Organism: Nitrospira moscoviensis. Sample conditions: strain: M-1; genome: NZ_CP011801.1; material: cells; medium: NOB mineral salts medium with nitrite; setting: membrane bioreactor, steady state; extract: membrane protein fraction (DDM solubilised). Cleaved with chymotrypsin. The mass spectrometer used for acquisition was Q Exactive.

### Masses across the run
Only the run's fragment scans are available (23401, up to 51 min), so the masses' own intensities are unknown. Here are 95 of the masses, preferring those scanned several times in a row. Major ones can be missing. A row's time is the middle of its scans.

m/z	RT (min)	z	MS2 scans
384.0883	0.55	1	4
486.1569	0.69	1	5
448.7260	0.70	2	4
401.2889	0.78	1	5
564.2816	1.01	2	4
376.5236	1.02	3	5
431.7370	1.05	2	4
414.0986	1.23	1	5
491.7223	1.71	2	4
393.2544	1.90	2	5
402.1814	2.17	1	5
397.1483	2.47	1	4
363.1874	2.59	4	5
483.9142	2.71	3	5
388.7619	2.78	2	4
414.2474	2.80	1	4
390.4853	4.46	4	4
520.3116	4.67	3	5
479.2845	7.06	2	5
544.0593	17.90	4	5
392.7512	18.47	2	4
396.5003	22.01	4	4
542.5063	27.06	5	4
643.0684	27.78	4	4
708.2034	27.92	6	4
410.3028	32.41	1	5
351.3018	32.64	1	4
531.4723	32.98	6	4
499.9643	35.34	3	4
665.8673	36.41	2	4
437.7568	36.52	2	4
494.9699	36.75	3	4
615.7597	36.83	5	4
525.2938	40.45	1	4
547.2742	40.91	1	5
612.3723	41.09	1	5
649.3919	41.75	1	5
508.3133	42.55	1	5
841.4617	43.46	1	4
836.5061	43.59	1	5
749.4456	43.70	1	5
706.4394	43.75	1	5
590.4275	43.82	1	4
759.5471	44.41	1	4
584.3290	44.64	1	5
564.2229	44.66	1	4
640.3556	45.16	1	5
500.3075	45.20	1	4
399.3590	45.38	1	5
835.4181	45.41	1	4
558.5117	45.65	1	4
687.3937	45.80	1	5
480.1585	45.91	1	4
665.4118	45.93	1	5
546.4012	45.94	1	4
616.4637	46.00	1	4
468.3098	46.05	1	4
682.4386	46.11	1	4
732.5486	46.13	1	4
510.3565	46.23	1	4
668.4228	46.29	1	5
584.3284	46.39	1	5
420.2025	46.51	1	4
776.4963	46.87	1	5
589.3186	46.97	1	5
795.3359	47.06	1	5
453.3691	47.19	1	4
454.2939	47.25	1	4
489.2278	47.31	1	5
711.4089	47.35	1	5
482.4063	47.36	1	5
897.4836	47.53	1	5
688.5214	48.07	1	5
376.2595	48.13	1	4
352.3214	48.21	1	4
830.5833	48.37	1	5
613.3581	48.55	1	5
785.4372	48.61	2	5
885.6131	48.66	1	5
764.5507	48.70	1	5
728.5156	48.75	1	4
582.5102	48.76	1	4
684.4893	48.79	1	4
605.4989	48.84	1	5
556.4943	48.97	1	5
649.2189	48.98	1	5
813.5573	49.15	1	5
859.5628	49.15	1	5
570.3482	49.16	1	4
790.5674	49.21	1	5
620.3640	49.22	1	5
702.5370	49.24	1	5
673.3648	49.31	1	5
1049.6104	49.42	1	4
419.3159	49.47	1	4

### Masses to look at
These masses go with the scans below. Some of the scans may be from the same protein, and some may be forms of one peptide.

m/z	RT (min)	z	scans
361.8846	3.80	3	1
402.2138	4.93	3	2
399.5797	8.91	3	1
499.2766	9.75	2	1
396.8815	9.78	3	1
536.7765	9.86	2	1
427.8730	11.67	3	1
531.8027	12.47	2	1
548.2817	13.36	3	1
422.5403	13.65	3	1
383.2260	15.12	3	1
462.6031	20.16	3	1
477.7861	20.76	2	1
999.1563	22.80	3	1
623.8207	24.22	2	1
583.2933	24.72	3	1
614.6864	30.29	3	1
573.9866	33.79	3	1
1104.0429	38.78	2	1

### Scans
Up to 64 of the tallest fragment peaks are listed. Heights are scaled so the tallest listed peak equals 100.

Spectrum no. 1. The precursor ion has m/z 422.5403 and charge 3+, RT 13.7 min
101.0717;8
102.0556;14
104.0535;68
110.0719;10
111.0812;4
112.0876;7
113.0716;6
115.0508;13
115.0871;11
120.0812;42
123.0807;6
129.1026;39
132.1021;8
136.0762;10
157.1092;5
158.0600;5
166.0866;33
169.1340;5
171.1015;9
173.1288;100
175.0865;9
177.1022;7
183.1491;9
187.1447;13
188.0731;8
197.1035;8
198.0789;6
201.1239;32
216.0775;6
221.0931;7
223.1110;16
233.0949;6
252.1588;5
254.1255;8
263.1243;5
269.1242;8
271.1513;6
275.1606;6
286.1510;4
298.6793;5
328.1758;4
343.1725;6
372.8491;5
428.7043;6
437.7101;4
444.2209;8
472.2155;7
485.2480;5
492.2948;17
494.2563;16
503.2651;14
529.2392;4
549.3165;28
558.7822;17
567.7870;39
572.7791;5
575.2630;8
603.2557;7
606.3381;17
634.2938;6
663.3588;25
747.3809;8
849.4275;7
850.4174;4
Fragment matches: 166.0866 y1 | 492.2948 y4 | 549.3165 y5 | 275.1606 y5^2 | 606.3381 y6 | 663.3588 y7 | 849.4275 y9 | 503.2651 y10^2 | 567.7870 y11^2 | 603.2557 b5 | 494.2563 y10-18^2 | 558.7822 y11-18^2 | 233.0949 a2 | 575.2630 a5 | 115.0508 internal GG | 271.1513 internal GGR | 286.1510 internal ER | 328.1758 internal GGGR | 343.1725 internal ERG | 472.2155 internal ERGE | 102.0556 Imm-E | 104.0535 Imm-M | 112.0876 Imm-R-17 | 120.0812 Imm-F
ID: MERGEGGGGRLF 99%
From: Small ribosomal subunit protein bS18 (rpsR, A0A0K2G8B0)

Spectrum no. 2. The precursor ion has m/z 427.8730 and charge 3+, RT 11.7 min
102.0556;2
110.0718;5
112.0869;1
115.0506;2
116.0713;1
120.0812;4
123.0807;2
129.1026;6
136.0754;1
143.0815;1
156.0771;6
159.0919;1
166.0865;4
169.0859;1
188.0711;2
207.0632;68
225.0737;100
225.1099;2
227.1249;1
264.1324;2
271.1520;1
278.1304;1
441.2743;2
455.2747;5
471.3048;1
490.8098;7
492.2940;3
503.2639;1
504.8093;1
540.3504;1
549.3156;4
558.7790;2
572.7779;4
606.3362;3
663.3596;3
Against scan 1, this peptide measures about 16.00 Da heavier. Shared peaks include scan 1's y1, y4, y5, y6, y7 and y10^2.
Fragment matches: 166.0865 y1 | 492.2940 y4 | 549.3156 y5 | 606.3362 y6 | 663.3596 y7 | 503.2639 y10^2 | 558.7790 y11-18^2 | 102.0556 Imm-E | 112.0869 Imm-R-17 | 120.0812 Imm-F
ID: M(+15.99)ERGEGGGGRLF 90%
From: Small ribosomal subunit protein bS18 (rpsR, A0A0K2G8B0)

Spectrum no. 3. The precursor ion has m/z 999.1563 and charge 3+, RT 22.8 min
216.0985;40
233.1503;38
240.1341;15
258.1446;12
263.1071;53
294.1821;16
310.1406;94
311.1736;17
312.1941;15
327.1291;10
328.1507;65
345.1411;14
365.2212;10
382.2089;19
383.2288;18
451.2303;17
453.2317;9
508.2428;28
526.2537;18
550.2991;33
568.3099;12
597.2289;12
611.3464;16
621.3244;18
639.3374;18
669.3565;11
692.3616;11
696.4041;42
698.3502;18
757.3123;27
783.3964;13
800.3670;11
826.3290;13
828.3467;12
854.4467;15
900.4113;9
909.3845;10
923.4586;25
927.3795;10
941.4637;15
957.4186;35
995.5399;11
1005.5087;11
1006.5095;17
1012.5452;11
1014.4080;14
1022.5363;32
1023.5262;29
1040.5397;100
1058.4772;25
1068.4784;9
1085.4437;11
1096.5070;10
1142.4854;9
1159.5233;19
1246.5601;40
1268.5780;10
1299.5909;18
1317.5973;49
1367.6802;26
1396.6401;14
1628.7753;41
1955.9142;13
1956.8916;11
Fragment matches: 233.1503 y2 | 698.3502 y6 | 900.4113 y8 | 957.4186 y9 | 1058.4772 y10 | 1159.5233 y11 | 1246.5601 y12 | 1317.5973 y13 | 1628.7753 y16 | 1955.9142 y19 | 216.0985 b2 | 345.1411 b3 | 669.3565 b6 | 783.3964 b7 | 854.4467 b8 | 941.4637 b9 | 1040.5397 b10 | 1367.6802 b13 | 1142.4854 y11-17 | 1299.5909 y13-18 | 327.1291 b3-18 | 923.4586 b9-18 | 1022.5363 b10-18 | 1023.5262 b10-17 | 1012.5452 a10 | 240.1341 internal EK-18 | 258.1446 internal EK | 294.1821 internal PTI-18 | 310.1406 internal PTE-18 | 311.1736 internal PVN | 312.1941 internal PTI | 328.1507 internal PTE | 382.2089 internal PVNA | 383.2288 internal PTIA | 526.2537 internal PTEPT | 568.3099 internal PVNASV | 639.3374 internal PTEPTI
ID: NTEKPVNASVPTEPTIASTTGSDHAEQTL 99%
From: Putative Tn7-like transposition protein C (NITMOv2_0118, A0A0K2G6J0)

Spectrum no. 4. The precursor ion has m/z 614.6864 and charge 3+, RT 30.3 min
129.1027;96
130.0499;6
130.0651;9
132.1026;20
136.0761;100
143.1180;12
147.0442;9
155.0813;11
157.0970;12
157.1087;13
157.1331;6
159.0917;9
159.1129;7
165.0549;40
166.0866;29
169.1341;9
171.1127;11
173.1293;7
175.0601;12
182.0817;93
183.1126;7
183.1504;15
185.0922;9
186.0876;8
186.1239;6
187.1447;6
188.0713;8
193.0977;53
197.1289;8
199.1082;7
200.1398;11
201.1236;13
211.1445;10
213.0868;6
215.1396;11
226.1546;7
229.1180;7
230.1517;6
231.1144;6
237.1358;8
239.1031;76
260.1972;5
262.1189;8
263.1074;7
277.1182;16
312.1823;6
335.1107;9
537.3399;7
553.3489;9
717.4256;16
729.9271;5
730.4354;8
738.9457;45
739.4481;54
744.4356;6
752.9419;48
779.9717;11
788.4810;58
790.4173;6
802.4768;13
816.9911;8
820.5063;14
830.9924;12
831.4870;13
Fragment matches: 182.0817 y1 | 239.1031 y2 | 553.3489 b5 | 820.5063 b8 | 537.3399 b10^2 | 717.4256 b14^2 | 752.9419 b15^2 | 802.4768 b16^2 | 830.9924 b17^2 | 237.1358 b2-17 | 744.4356 b15-17^2 | 186.0876 internal GGA | 136.0761 Imm-Y | 831.4870 b17^2 M+1
ID: RPVTVPGLPRFVGGAVGY 90%
From: Anthranilate synthase component 1 (trpE, A0A0K2GCN8)

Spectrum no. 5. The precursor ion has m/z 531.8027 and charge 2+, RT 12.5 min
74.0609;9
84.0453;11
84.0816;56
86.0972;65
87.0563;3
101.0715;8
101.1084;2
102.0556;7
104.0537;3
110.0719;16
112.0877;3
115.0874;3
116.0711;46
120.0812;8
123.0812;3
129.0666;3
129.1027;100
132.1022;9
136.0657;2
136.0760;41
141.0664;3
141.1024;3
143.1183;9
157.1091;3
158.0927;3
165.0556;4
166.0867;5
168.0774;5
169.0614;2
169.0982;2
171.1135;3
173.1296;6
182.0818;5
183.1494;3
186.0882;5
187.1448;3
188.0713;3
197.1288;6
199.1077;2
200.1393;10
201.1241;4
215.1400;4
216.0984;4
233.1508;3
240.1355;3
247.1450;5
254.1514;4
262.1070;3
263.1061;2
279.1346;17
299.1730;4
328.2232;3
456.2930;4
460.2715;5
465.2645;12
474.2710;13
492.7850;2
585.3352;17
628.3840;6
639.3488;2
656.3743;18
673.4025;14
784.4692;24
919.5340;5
Fragment matches: 116.0711 y1 | 279.1346 y2 | 456.2930 b4 | 585.3352 b5 | 656.3743 b6 | 784.4692 b7 | 474.2710 b8^2 | 639.3488 b6-17 | 465.2645 b8-18^2 | 84.0453 Imm-E-18 | 84.0816 Imm-K-17 | 86.0972 Imm-L/I | 101.1084 Imm-K | 102.0556 Imm-E | 112.0877 Imm-R-17 | 136.0760 Imm-Y
ID: RSVIEAKYP 90%
From: NADPH-dependent 7-cyano-7-deazaguanine reductase (queF, A0A0K2G922)

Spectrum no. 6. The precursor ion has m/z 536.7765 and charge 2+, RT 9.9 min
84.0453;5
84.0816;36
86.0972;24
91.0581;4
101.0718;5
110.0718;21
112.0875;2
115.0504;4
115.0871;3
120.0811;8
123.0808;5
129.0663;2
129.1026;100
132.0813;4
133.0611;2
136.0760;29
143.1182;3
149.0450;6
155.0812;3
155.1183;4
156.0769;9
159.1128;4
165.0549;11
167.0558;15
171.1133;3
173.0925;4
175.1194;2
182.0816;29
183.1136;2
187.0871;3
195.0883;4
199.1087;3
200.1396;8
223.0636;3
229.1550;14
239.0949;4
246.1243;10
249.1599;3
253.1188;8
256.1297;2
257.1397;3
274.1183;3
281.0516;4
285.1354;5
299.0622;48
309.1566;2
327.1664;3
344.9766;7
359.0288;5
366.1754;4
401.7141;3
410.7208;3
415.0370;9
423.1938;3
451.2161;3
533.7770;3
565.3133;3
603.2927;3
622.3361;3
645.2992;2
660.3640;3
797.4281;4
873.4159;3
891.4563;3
Fragment matches: 182.0816 y1 | 253.1188 y2 | 451.2161 y4 | 645.2992 y6 | 873.4159 y8 | 200.1396 b2 | 565.3133 b5 | 622.3361 b6 | 410.7208 b8^2 | 891.4563 b9 | 183.1136 b2-17 | 401.7141 b8-18^2 | 256.1297 internal GPT | 327.1664 internal GPTA | 366.1754 internal IDH | 84.0816 Imm-K-17 | 86.0972 Imm-L/I | 110.0718 Imm-H | 136.0760 Imm-Y
ID: AKIDHGPTAY 95%
From: Anthranilate synthase component 1 (trpE, A0A0K2GCN8)

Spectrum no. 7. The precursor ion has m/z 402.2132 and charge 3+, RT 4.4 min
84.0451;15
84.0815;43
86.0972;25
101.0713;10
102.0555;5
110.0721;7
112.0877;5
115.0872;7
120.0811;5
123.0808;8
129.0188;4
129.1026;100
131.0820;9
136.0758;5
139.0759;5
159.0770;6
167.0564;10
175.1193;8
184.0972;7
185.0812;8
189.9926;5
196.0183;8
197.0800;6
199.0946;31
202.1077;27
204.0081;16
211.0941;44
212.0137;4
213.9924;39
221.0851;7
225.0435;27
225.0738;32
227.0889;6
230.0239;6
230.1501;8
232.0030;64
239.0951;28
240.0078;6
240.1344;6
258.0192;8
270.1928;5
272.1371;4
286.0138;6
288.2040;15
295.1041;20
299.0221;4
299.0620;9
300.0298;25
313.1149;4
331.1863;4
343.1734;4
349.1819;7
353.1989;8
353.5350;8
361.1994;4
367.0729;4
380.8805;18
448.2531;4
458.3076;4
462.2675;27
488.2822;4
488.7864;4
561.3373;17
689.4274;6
Fragment matches: no ion series assigned
ID: unidentified

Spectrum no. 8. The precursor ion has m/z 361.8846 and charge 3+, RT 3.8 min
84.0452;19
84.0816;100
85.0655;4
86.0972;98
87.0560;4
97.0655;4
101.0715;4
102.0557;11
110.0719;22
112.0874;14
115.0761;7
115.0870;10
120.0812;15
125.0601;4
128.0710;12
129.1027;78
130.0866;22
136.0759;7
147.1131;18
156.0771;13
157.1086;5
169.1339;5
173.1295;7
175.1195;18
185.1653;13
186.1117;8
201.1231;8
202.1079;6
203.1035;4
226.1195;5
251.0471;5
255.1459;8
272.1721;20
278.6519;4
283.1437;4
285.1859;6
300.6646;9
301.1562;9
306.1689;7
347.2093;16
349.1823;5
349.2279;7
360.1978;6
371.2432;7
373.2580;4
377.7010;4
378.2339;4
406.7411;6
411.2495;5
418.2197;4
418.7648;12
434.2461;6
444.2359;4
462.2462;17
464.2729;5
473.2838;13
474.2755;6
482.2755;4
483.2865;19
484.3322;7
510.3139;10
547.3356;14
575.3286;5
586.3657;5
Fragment matches: 175.1195 y1 | 272.1721 y2 | 371.2432 y3 | 349.2279 y6^2 | 285.1859 y7^3 | 300.6646 b5^2 | 406.7411 b7^2 | 157.1086 y1-18 | 255.1459 y2-17 | 418.7648 y7-17^2 | 483.2865 y8-17^2 | 203.1035 a2 | 84.0452 Imm-E-18 | 86.0972 Imm-L/I | 102.0557 Imm-E | 112.0874 Imm-R-17
ID: TERGRIVPR 99%
From: Small ribosomal subunit protein bS18 (rpsR, A0A0K2G8B0)

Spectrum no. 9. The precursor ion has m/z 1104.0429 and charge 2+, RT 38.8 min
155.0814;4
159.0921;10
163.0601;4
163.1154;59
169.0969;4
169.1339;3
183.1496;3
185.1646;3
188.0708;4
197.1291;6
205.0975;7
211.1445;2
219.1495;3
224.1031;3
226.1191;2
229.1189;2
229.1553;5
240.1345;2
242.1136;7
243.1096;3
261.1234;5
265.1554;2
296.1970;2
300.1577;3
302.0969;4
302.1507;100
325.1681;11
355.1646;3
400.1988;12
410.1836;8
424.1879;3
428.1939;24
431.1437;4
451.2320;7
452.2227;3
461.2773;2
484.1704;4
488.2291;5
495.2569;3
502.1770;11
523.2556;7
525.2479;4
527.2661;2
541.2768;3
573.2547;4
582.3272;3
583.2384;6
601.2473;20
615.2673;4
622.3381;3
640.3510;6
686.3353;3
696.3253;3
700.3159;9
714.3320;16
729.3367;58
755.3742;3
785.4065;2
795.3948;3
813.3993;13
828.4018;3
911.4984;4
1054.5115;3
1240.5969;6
Fragment matches: no ion series assigned
ID: no reliable match

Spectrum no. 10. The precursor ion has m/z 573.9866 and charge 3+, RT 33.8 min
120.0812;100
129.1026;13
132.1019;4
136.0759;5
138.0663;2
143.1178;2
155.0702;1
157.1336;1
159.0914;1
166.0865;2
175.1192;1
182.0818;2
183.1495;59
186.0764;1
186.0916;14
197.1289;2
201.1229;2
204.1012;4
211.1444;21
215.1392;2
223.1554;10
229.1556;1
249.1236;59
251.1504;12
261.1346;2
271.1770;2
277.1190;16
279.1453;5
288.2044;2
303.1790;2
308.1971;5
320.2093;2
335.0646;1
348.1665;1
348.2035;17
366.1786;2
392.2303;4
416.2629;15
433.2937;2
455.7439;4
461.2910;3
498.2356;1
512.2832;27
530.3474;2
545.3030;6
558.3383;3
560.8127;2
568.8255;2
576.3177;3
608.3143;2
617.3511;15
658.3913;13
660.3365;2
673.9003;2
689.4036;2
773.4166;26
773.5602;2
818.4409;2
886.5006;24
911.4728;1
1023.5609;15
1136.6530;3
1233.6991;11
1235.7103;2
Fragment matches: 132.1019 y1 | 288.2044 y2 | 416.2629 y3 | 545.3030 y4 | 658.3913 y5 | 773.4166 y6 | 886.5006 y7 | 1023.5609 y8 | 512.2832 y8^2 | 1136.6530 y9 | 568.8255 y9^2 | 1233.6991 y10 | 617.3511 y10^2 | 673.9003 y11^2 | 277.1190 b2 | 271.1770 y2-17 | 249.1236 a2 | 183.1495 internal PL-28 | 211.1444 internal PL | 223.1554 internal IH-28 | 251.1504 internal IH | 308.1971 internal PLP | 348.2035 internal PIH | 366.1786 internal HID | 461.2910 internal LPIH | 558.3383 internal PLPIH | 576.3177 internal PIHID | 689.4036 internal PIHIDL | 120.0812 Imm-F
ID: FEPLPIHIDLEQRL 99%
From: Putative Tn7-like transposition protein C (NITMOv2_0118, A0A0K2G6J0)

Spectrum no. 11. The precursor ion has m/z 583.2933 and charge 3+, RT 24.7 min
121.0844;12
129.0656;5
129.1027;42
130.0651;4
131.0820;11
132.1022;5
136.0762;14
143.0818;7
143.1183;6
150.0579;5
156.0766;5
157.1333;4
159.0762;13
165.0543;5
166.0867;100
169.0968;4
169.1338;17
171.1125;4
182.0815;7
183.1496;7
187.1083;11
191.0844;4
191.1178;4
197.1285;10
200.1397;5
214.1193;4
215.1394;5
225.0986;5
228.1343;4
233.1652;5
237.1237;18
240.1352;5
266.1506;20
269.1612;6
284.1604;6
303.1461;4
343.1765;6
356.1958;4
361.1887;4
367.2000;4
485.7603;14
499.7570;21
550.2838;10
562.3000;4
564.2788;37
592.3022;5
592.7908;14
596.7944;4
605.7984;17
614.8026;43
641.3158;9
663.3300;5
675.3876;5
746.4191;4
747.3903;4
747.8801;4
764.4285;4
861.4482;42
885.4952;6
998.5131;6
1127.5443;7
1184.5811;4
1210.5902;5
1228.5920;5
Fragment matches: 166.0867 y1 | 237.1237 y2 | 562.3000 b4 | 675.3876 b5 | 746.4191 b6 | 861.4482 b7 | 998.5131 b8 | 499.7570 b8^2 | 1127.5443 b9 | 564.2788 b9^2 | 1228.5920 b10 | 614.8026 b10^2 | 663.3300 b11^2 | 303.1461 b2-17 | 1210.5902 b10-18 | 605.7984 b10-18^2 | 131.0820 internal SA-28 | 159.0762 internal SA | 169.0968 internal VS-18 | 169.1338 internal PV-28 | 187.1083 internal VS | 197.1285 internal PV | 266.1506 internal PVS-18 | 284.1604 internal PVS | 136.0762 Imm-Y
ID: YREILADHETPVSAF 99%
From: Anthranilate synthase component 1 (trpE, A0A0K2GCN8)

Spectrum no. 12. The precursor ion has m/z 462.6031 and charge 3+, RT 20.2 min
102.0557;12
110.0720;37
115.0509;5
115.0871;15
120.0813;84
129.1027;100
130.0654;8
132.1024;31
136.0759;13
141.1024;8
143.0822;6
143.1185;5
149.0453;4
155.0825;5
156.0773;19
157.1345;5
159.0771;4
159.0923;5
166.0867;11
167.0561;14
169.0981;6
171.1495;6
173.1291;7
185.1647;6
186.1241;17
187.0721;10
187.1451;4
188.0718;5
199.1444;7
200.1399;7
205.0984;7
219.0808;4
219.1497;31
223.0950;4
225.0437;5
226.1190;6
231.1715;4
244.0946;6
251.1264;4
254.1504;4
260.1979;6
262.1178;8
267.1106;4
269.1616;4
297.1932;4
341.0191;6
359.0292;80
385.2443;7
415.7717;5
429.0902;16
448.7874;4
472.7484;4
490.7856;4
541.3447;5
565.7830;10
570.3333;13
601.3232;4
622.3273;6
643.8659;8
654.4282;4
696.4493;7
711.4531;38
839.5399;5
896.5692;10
Fragment matches: 132.1024 y1 | 231.1715 y2 | 385.2443 y4 | 541.3447 y5 | 654.4282 y6 | 711.4531 y7 | 839.5399 y8 | 896.5692 y9 | 448.7874 y9^2 | 570.3333 y12^2 | 643.8659 y13^2 | 219.1497 a2 | 244.0946 internal GGE | 254.1504 internal PGV | 262.1178 internal FGG | 102.0557 Imm-E | 120.0813 Imm-F
ID: VFGGEGKGLRPGVL 99%
From: Putative TrmH family tRNA/rRNA methyltransferase YacO (yacO, A0A0K2GJM8)

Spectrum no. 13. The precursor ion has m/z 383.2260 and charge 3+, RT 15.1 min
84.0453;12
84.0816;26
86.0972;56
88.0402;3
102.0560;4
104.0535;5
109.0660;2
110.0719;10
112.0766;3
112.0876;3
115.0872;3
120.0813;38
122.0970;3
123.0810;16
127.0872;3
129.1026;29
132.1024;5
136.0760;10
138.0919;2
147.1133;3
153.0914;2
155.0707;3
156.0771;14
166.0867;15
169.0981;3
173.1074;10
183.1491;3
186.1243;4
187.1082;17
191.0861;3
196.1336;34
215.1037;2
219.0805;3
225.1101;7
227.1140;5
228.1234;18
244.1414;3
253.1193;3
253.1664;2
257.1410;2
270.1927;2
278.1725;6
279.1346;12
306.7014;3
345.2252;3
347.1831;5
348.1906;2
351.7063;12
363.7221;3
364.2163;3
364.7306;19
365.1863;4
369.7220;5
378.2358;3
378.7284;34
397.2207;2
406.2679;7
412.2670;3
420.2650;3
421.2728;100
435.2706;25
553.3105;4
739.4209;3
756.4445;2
Fragment matches: 279.1346 y2 | 244.1414 b2 | 306.7014 b5^2 | 756.4445 b7 | 378.7284 b7^2 | 435.2706 b8^2 | 227.1140 b2-17 | 739.4209 b7-17 | 369.7220 b7-18^2 | 86.0972 Imm-L/I | 112.0876 Imm-R-17 | 136.0760 Imm-Y
ID: SRVIRGSLPY 75% or other 25%
From: Putative Tn7-like transposition protein C (NITMOv2_0118, A0A0K2G6J0), if the peptide is right

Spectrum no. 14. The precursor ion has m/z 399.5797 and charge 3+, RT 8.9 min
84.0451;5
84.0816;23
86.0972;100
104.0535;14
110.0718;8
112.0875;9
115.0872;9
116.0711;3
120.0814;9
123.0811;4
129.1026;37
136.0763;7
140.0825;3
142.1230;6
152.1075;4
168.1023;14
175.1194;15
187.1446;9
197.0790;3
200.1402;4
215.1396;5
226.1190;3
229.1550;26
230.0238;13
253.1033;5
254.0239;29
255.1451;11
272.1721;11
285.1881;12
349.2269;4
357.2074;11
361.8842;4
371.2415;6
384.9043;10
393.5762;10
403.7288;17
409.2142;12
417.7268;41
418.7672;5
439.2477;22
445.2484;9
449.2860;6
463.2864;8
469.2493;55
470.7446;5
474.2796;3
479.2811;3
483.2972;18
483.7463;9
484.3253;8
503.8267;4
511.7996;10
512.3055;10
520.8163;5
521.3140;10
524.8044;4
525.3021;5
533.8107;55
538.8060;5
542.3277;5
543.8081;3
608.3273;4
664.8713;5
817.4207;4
Against scan 8, the neutral mass is about 113.09 Da heavier. Recurring here: scan 8's y1, y2, y3, y6^2 and y7^3. Moved by the same mass, divided by the ion's charge: that scan's b5^2 to 357.2074 (b6^2 here), b7^2 to 463.2864 (b8^2 here).
Fragment matches: 175.1194 y1 | 272.1721 y2 | 371.2415 y3 | 484.3253 y4 | 349.2269 y6^2 | 285.1881 y7^3 | 542.3277 y9^2 | 361.8842 y9^3 | 215.1396 b2 | 357.2074 b6^2 | 463.2864 b8^2 | 255.1451 y2-17 | 418.7672 y7-17^2 | 533.8107 y9-17^2 | 187.1446 a2 | 393.5762 precursor-18^3 | 84.0451 Imm-E-18 | 86.0972 Imm-L/I | 112.0875 Imm-R-17
ID: LTERGRIVPR 99%
From: Small ribosomal subunit protein bS18 (rpsR, A0A0K2G8B0)

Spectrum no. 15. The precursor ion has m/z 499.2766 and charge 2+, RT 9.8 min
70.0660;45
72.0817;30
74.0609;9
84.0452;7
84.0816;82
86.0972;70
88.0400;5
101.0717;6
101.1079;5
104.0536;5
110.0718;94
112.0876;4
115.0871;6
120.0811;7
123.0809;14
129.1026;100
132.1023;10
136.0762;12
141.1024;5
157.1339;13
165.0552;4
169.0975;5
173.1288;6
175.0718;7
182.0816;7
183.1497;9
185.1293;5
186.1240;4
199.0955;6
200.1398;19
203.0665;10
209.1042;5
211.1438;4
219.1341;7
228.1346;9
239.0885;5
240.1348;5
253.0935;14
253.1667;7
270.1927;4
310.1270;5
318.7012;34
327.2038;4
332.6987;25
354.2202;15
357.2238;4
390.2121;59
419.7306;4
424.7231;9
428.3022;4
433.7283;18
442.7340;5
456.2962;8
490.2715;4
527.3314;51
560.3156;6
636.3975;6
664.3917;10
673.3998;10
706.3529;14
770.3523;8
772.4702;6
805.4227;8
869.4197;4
Fragment matches: 132.1023 y1 | 219.1341 y2 | 442.7340 y8^2 | 270.1927 b2 | 357.2238 b3 | 456.2962 b4 | 527.3314 b5 | 664.3917 b6 | 332.6987 b6^2 | 390.2121 b7^2 | 433.7283 b8^2 | 253.1667 b2-17 | 424.7231 b8-18^2 | 428.3022 a4 | 636.3975 a6 | 490.2715 precursor-18^2 | 175.0718 internal DS-28 | 203.0665 internal DS | 209.1042 internal AH | 253.0935 internal HD | 72.0817 Imm-V | 86.0972 Imm-L/I | 88.0400 Imm-D | 110.0718 Imm-H | 112.0876 Imm-R-17
ID: IRSVAHDSL 99%
From: Putative Tn7-like transposition protein C (NITMOv2_0118, A0A0K2G6J0)

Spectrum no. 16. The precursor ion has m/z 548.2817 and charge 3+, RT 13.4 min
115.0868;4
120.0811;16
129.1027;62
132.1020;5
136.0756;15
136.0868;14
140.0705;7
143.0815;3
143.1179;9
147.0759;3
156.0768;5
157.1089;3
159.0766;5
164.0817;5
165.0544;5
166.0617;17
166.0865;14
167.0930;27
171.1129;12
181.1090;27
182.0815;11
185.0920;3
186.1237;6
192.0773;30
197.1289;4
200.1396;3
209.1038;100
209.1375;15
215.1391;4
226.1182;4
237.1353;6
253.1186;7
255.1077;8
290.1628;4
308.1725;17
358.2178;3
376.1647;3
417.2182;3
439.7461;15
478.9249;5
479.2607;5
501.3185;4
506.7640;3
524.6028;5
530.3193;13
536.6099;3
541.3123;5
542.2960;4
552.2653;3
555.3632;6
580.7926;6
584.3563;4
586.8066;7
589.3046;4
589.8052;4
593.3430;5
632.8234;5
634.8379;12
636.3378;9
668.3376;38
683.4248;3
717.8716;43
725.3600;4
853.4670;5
Fragment matches: 182.0815 y1 | 253.1186 y2 | 593.3430 y5 | 439.7461 y7^2 | 589.3046 y10^2 | 632.8234 y11^2 | 668.3376 y12^2 | 717.8716 y13^2 | 524.6028 y14^3 | 209.1038 b2 | 308.1725 b3 | 580.7926 y10-17^2 | 290.1628 b3-18 | 181.1090 a2 | 115.0868 internal AA-28 | 143.0815 internal AA | 143.1179 internal VA-28 | 159.0766 internal AS | 171.1129 internal VA | 185.0920 internal SP | 237.1353 internal HV | 136.0756 Imm-Y | 589.8052 y10^2 M+1
ID: AHVASPSDREIRAAY 99%
From: Anthranilate synthase component 1 (trpE, A0A0K2GCN8)

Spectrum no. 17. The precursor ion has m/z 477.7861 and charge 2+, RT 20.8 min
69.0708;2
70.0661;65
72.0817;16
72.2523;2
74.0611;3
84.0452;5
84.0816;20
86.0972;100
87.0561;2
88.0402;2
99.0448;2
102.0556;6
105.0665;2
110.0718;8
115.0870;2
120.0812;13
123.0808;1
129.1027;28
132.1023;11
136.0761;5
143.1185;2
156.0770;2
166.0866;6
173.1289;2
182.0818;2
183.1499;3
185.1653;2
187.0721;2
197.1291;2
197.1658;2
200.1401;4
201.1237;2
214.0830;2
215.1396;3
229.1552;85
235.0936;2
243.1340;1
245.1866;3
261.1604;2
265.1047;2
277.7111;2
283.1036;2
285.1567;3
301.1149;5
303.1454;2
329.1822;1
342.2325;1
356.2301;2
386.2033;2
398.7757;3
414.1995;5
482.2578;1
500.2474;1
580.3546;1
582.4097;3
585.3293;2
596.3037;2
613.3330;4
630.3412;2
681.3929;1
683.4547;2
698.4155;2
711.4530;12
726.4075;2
Fragment matches: 132.1023 y1 | 229.1552 y2 | 200.1401 b2 | 329.1822 b3 | 386.2033 b4 | 500.2474 b5 | 613.3330 b6 | 596.3037 b6-17 | 187.0721 internal EG | 283.1036 internal EGN-18 | 285.1567 internal GNL | 301.1149 internal EGN | 414.1995 internal EGNL | 70.0661 Imm-P | 84.0452 Imm-E-18 | 84.0816 Imm-K-17 | 86.0972 Imm-L/I | 87.0561 Imm-N | 102.0556 Imm-E
ID: AKEGNLIPL 95%
From: Anthranilate synthase component 1 (trpE, A0A0K2GCN8)

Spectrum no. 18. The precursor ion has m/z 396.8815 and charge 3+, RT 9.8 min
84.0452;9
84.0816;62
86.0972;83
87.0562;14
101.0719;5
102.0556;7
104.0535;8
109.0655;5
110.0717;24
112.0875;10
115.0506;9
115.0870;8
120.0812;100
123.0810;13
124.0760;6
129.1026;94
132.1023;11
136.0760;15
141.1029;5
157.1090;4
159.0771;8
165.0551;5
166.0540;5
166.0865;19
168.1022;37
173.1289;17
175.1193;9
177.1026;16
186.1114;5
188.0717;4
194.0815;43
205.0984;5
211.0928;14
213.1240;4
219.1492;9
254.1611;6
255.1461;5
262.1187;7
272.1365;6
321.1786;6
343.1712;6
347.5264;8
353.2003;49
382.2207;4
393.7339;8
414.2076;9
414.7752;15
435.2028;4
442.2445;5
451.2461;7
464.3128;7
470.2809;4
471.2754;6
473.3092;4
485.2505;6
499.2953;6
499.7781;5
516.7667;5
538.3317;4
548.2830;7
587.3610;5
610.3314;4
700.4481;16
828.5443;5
Fragment matches: 435.2028 y3 | 548.2830 y4 | 516.7667 y9^2 | 272.1365 b2 | 343.1712 b3 | 414.2076 b4 | 485.2505 b5 | 321.1786 b6^2 | 442.2445 b8^2 | 84.0452 Imm-E-18 | 86.0972 Imm-L/I | 102.0556 Imm-E | 104.0535 Imm-M | 112.0875 Imm-R-17
ID: RDAAARIERM 98%
From: Anthranilate synthase component 1 (trpE, A0A0K2GCN8)

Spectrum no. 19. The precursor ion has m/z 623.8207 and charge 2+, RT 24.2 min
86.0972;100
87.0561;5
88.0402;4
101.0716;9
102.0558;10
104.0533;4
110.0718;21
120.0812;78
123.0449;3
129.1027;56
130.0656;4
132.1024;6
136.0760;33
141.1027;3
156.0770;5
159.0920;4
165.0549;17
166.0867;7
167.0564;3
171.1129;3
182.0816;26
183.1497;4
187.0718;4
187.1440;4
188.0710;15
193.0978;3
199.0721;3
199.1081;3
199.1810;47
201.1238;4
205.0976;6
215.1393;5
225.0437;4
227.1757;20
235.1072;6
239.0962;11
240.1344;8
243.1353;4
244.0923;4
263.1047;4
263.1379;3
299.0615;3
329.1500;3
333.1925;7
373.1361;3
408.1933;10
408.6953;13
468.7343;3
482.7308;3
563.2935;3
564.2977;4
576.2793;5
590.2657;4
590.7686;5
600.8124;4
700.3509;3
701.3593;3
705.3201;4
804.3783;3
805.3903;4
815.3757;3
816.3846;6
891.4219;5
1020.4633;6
Fragment matches: 205.0976 y1 | 333.1925 y2 | 576.2793 y5 | 705.3201 y6 | 891.4219 y8 | 1020.4633 y9 | 227.1757 b2 | 199.1810 a2 | 244.0923 internal EGG | 373.1361 internal EGGE | 86.0972 Imm-L/I | 102.0558 Imm-E | 159.0920 Imm-W
ID: LLESVEGGEKW 98%
From: Anthranilate synthase component 1 (trpE, A0A0K2GCN8)

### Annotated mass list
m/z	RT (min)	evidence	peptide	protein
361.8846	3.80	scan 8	TERGRIVPR	rpsR
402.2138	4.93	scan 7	no label	-
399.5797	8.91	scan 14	LTERGRIVPR	rpsR
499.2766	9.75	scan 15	IRSVAHDSL	Putative Tn7-like transposition protein C (A0A0K2G6J0)
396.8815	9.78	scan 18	RDAAARIERM	trpE
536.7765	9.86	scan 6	AKIDHGPTAY	trpE
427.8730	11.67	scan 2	M(+15.99)ERGEGGGGRLF	rpsR
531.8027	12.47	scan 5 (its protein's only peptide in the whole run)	RSVIEAKYP	queF (rests on one peptide)
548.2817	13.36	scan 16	AHVASPSDREIRAAY	trpE
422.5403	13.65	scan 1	MERGEGGGGRLF	rpsR
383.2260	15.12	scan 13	SRVIRGSLPY (uncertain)	Putative Tn7-like transposition protein C (A0A0K2G6J0), if the peptide is right
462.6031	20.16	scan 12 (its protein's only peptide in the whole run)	VFGGEGKGLRPGVL	yacO (rests on one peptide)
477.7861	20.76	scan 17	AKEGNLIPL	trpE
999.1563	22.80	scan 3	NTEKPVNASVPTEPTIASTTGSDHAEQTL	Putative Tn7-like transposition protein C (A0A0K2G6J0)
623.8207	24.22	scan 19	LLESVEGGEKW	trpE
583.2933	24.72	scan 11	YREILADHETPVSAF	trpE
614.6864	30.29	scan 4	RPVTVPGLPRFVGGAVGY	trpE
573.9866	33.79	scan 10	FEPLPIHIDLEQRL	Putative Tn7-like transposition protein C (A0A0K2G6J0)
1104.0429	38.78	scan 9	no label	-

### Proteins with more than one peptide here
- Scans 1, 2, 8 and 14: 3 peptides of Small ribosomal subunit protein bS18 (rpsR, A0A0K2G8B0). These scans cover residues 1-12 and 39-48 of its 80 residues.
- Scans 3, 10 and 15: 3 peptides of Putative Tn7-like transposition protein C (NITMOv2_0118, A0A0K2G6J0). These scans cover residues 81-94, 381-389 and 423-451 of its 530 residues. Scan 13 may belong here too.
- Scans 4, 6, 11, 16, 17, 18 and 19: 7 peptides of Anthranilate synthase component 1 (trpE, A0A0K2GCN8). These scans cover residues 17-61, 111-128 and 177-201 of its 498 residues.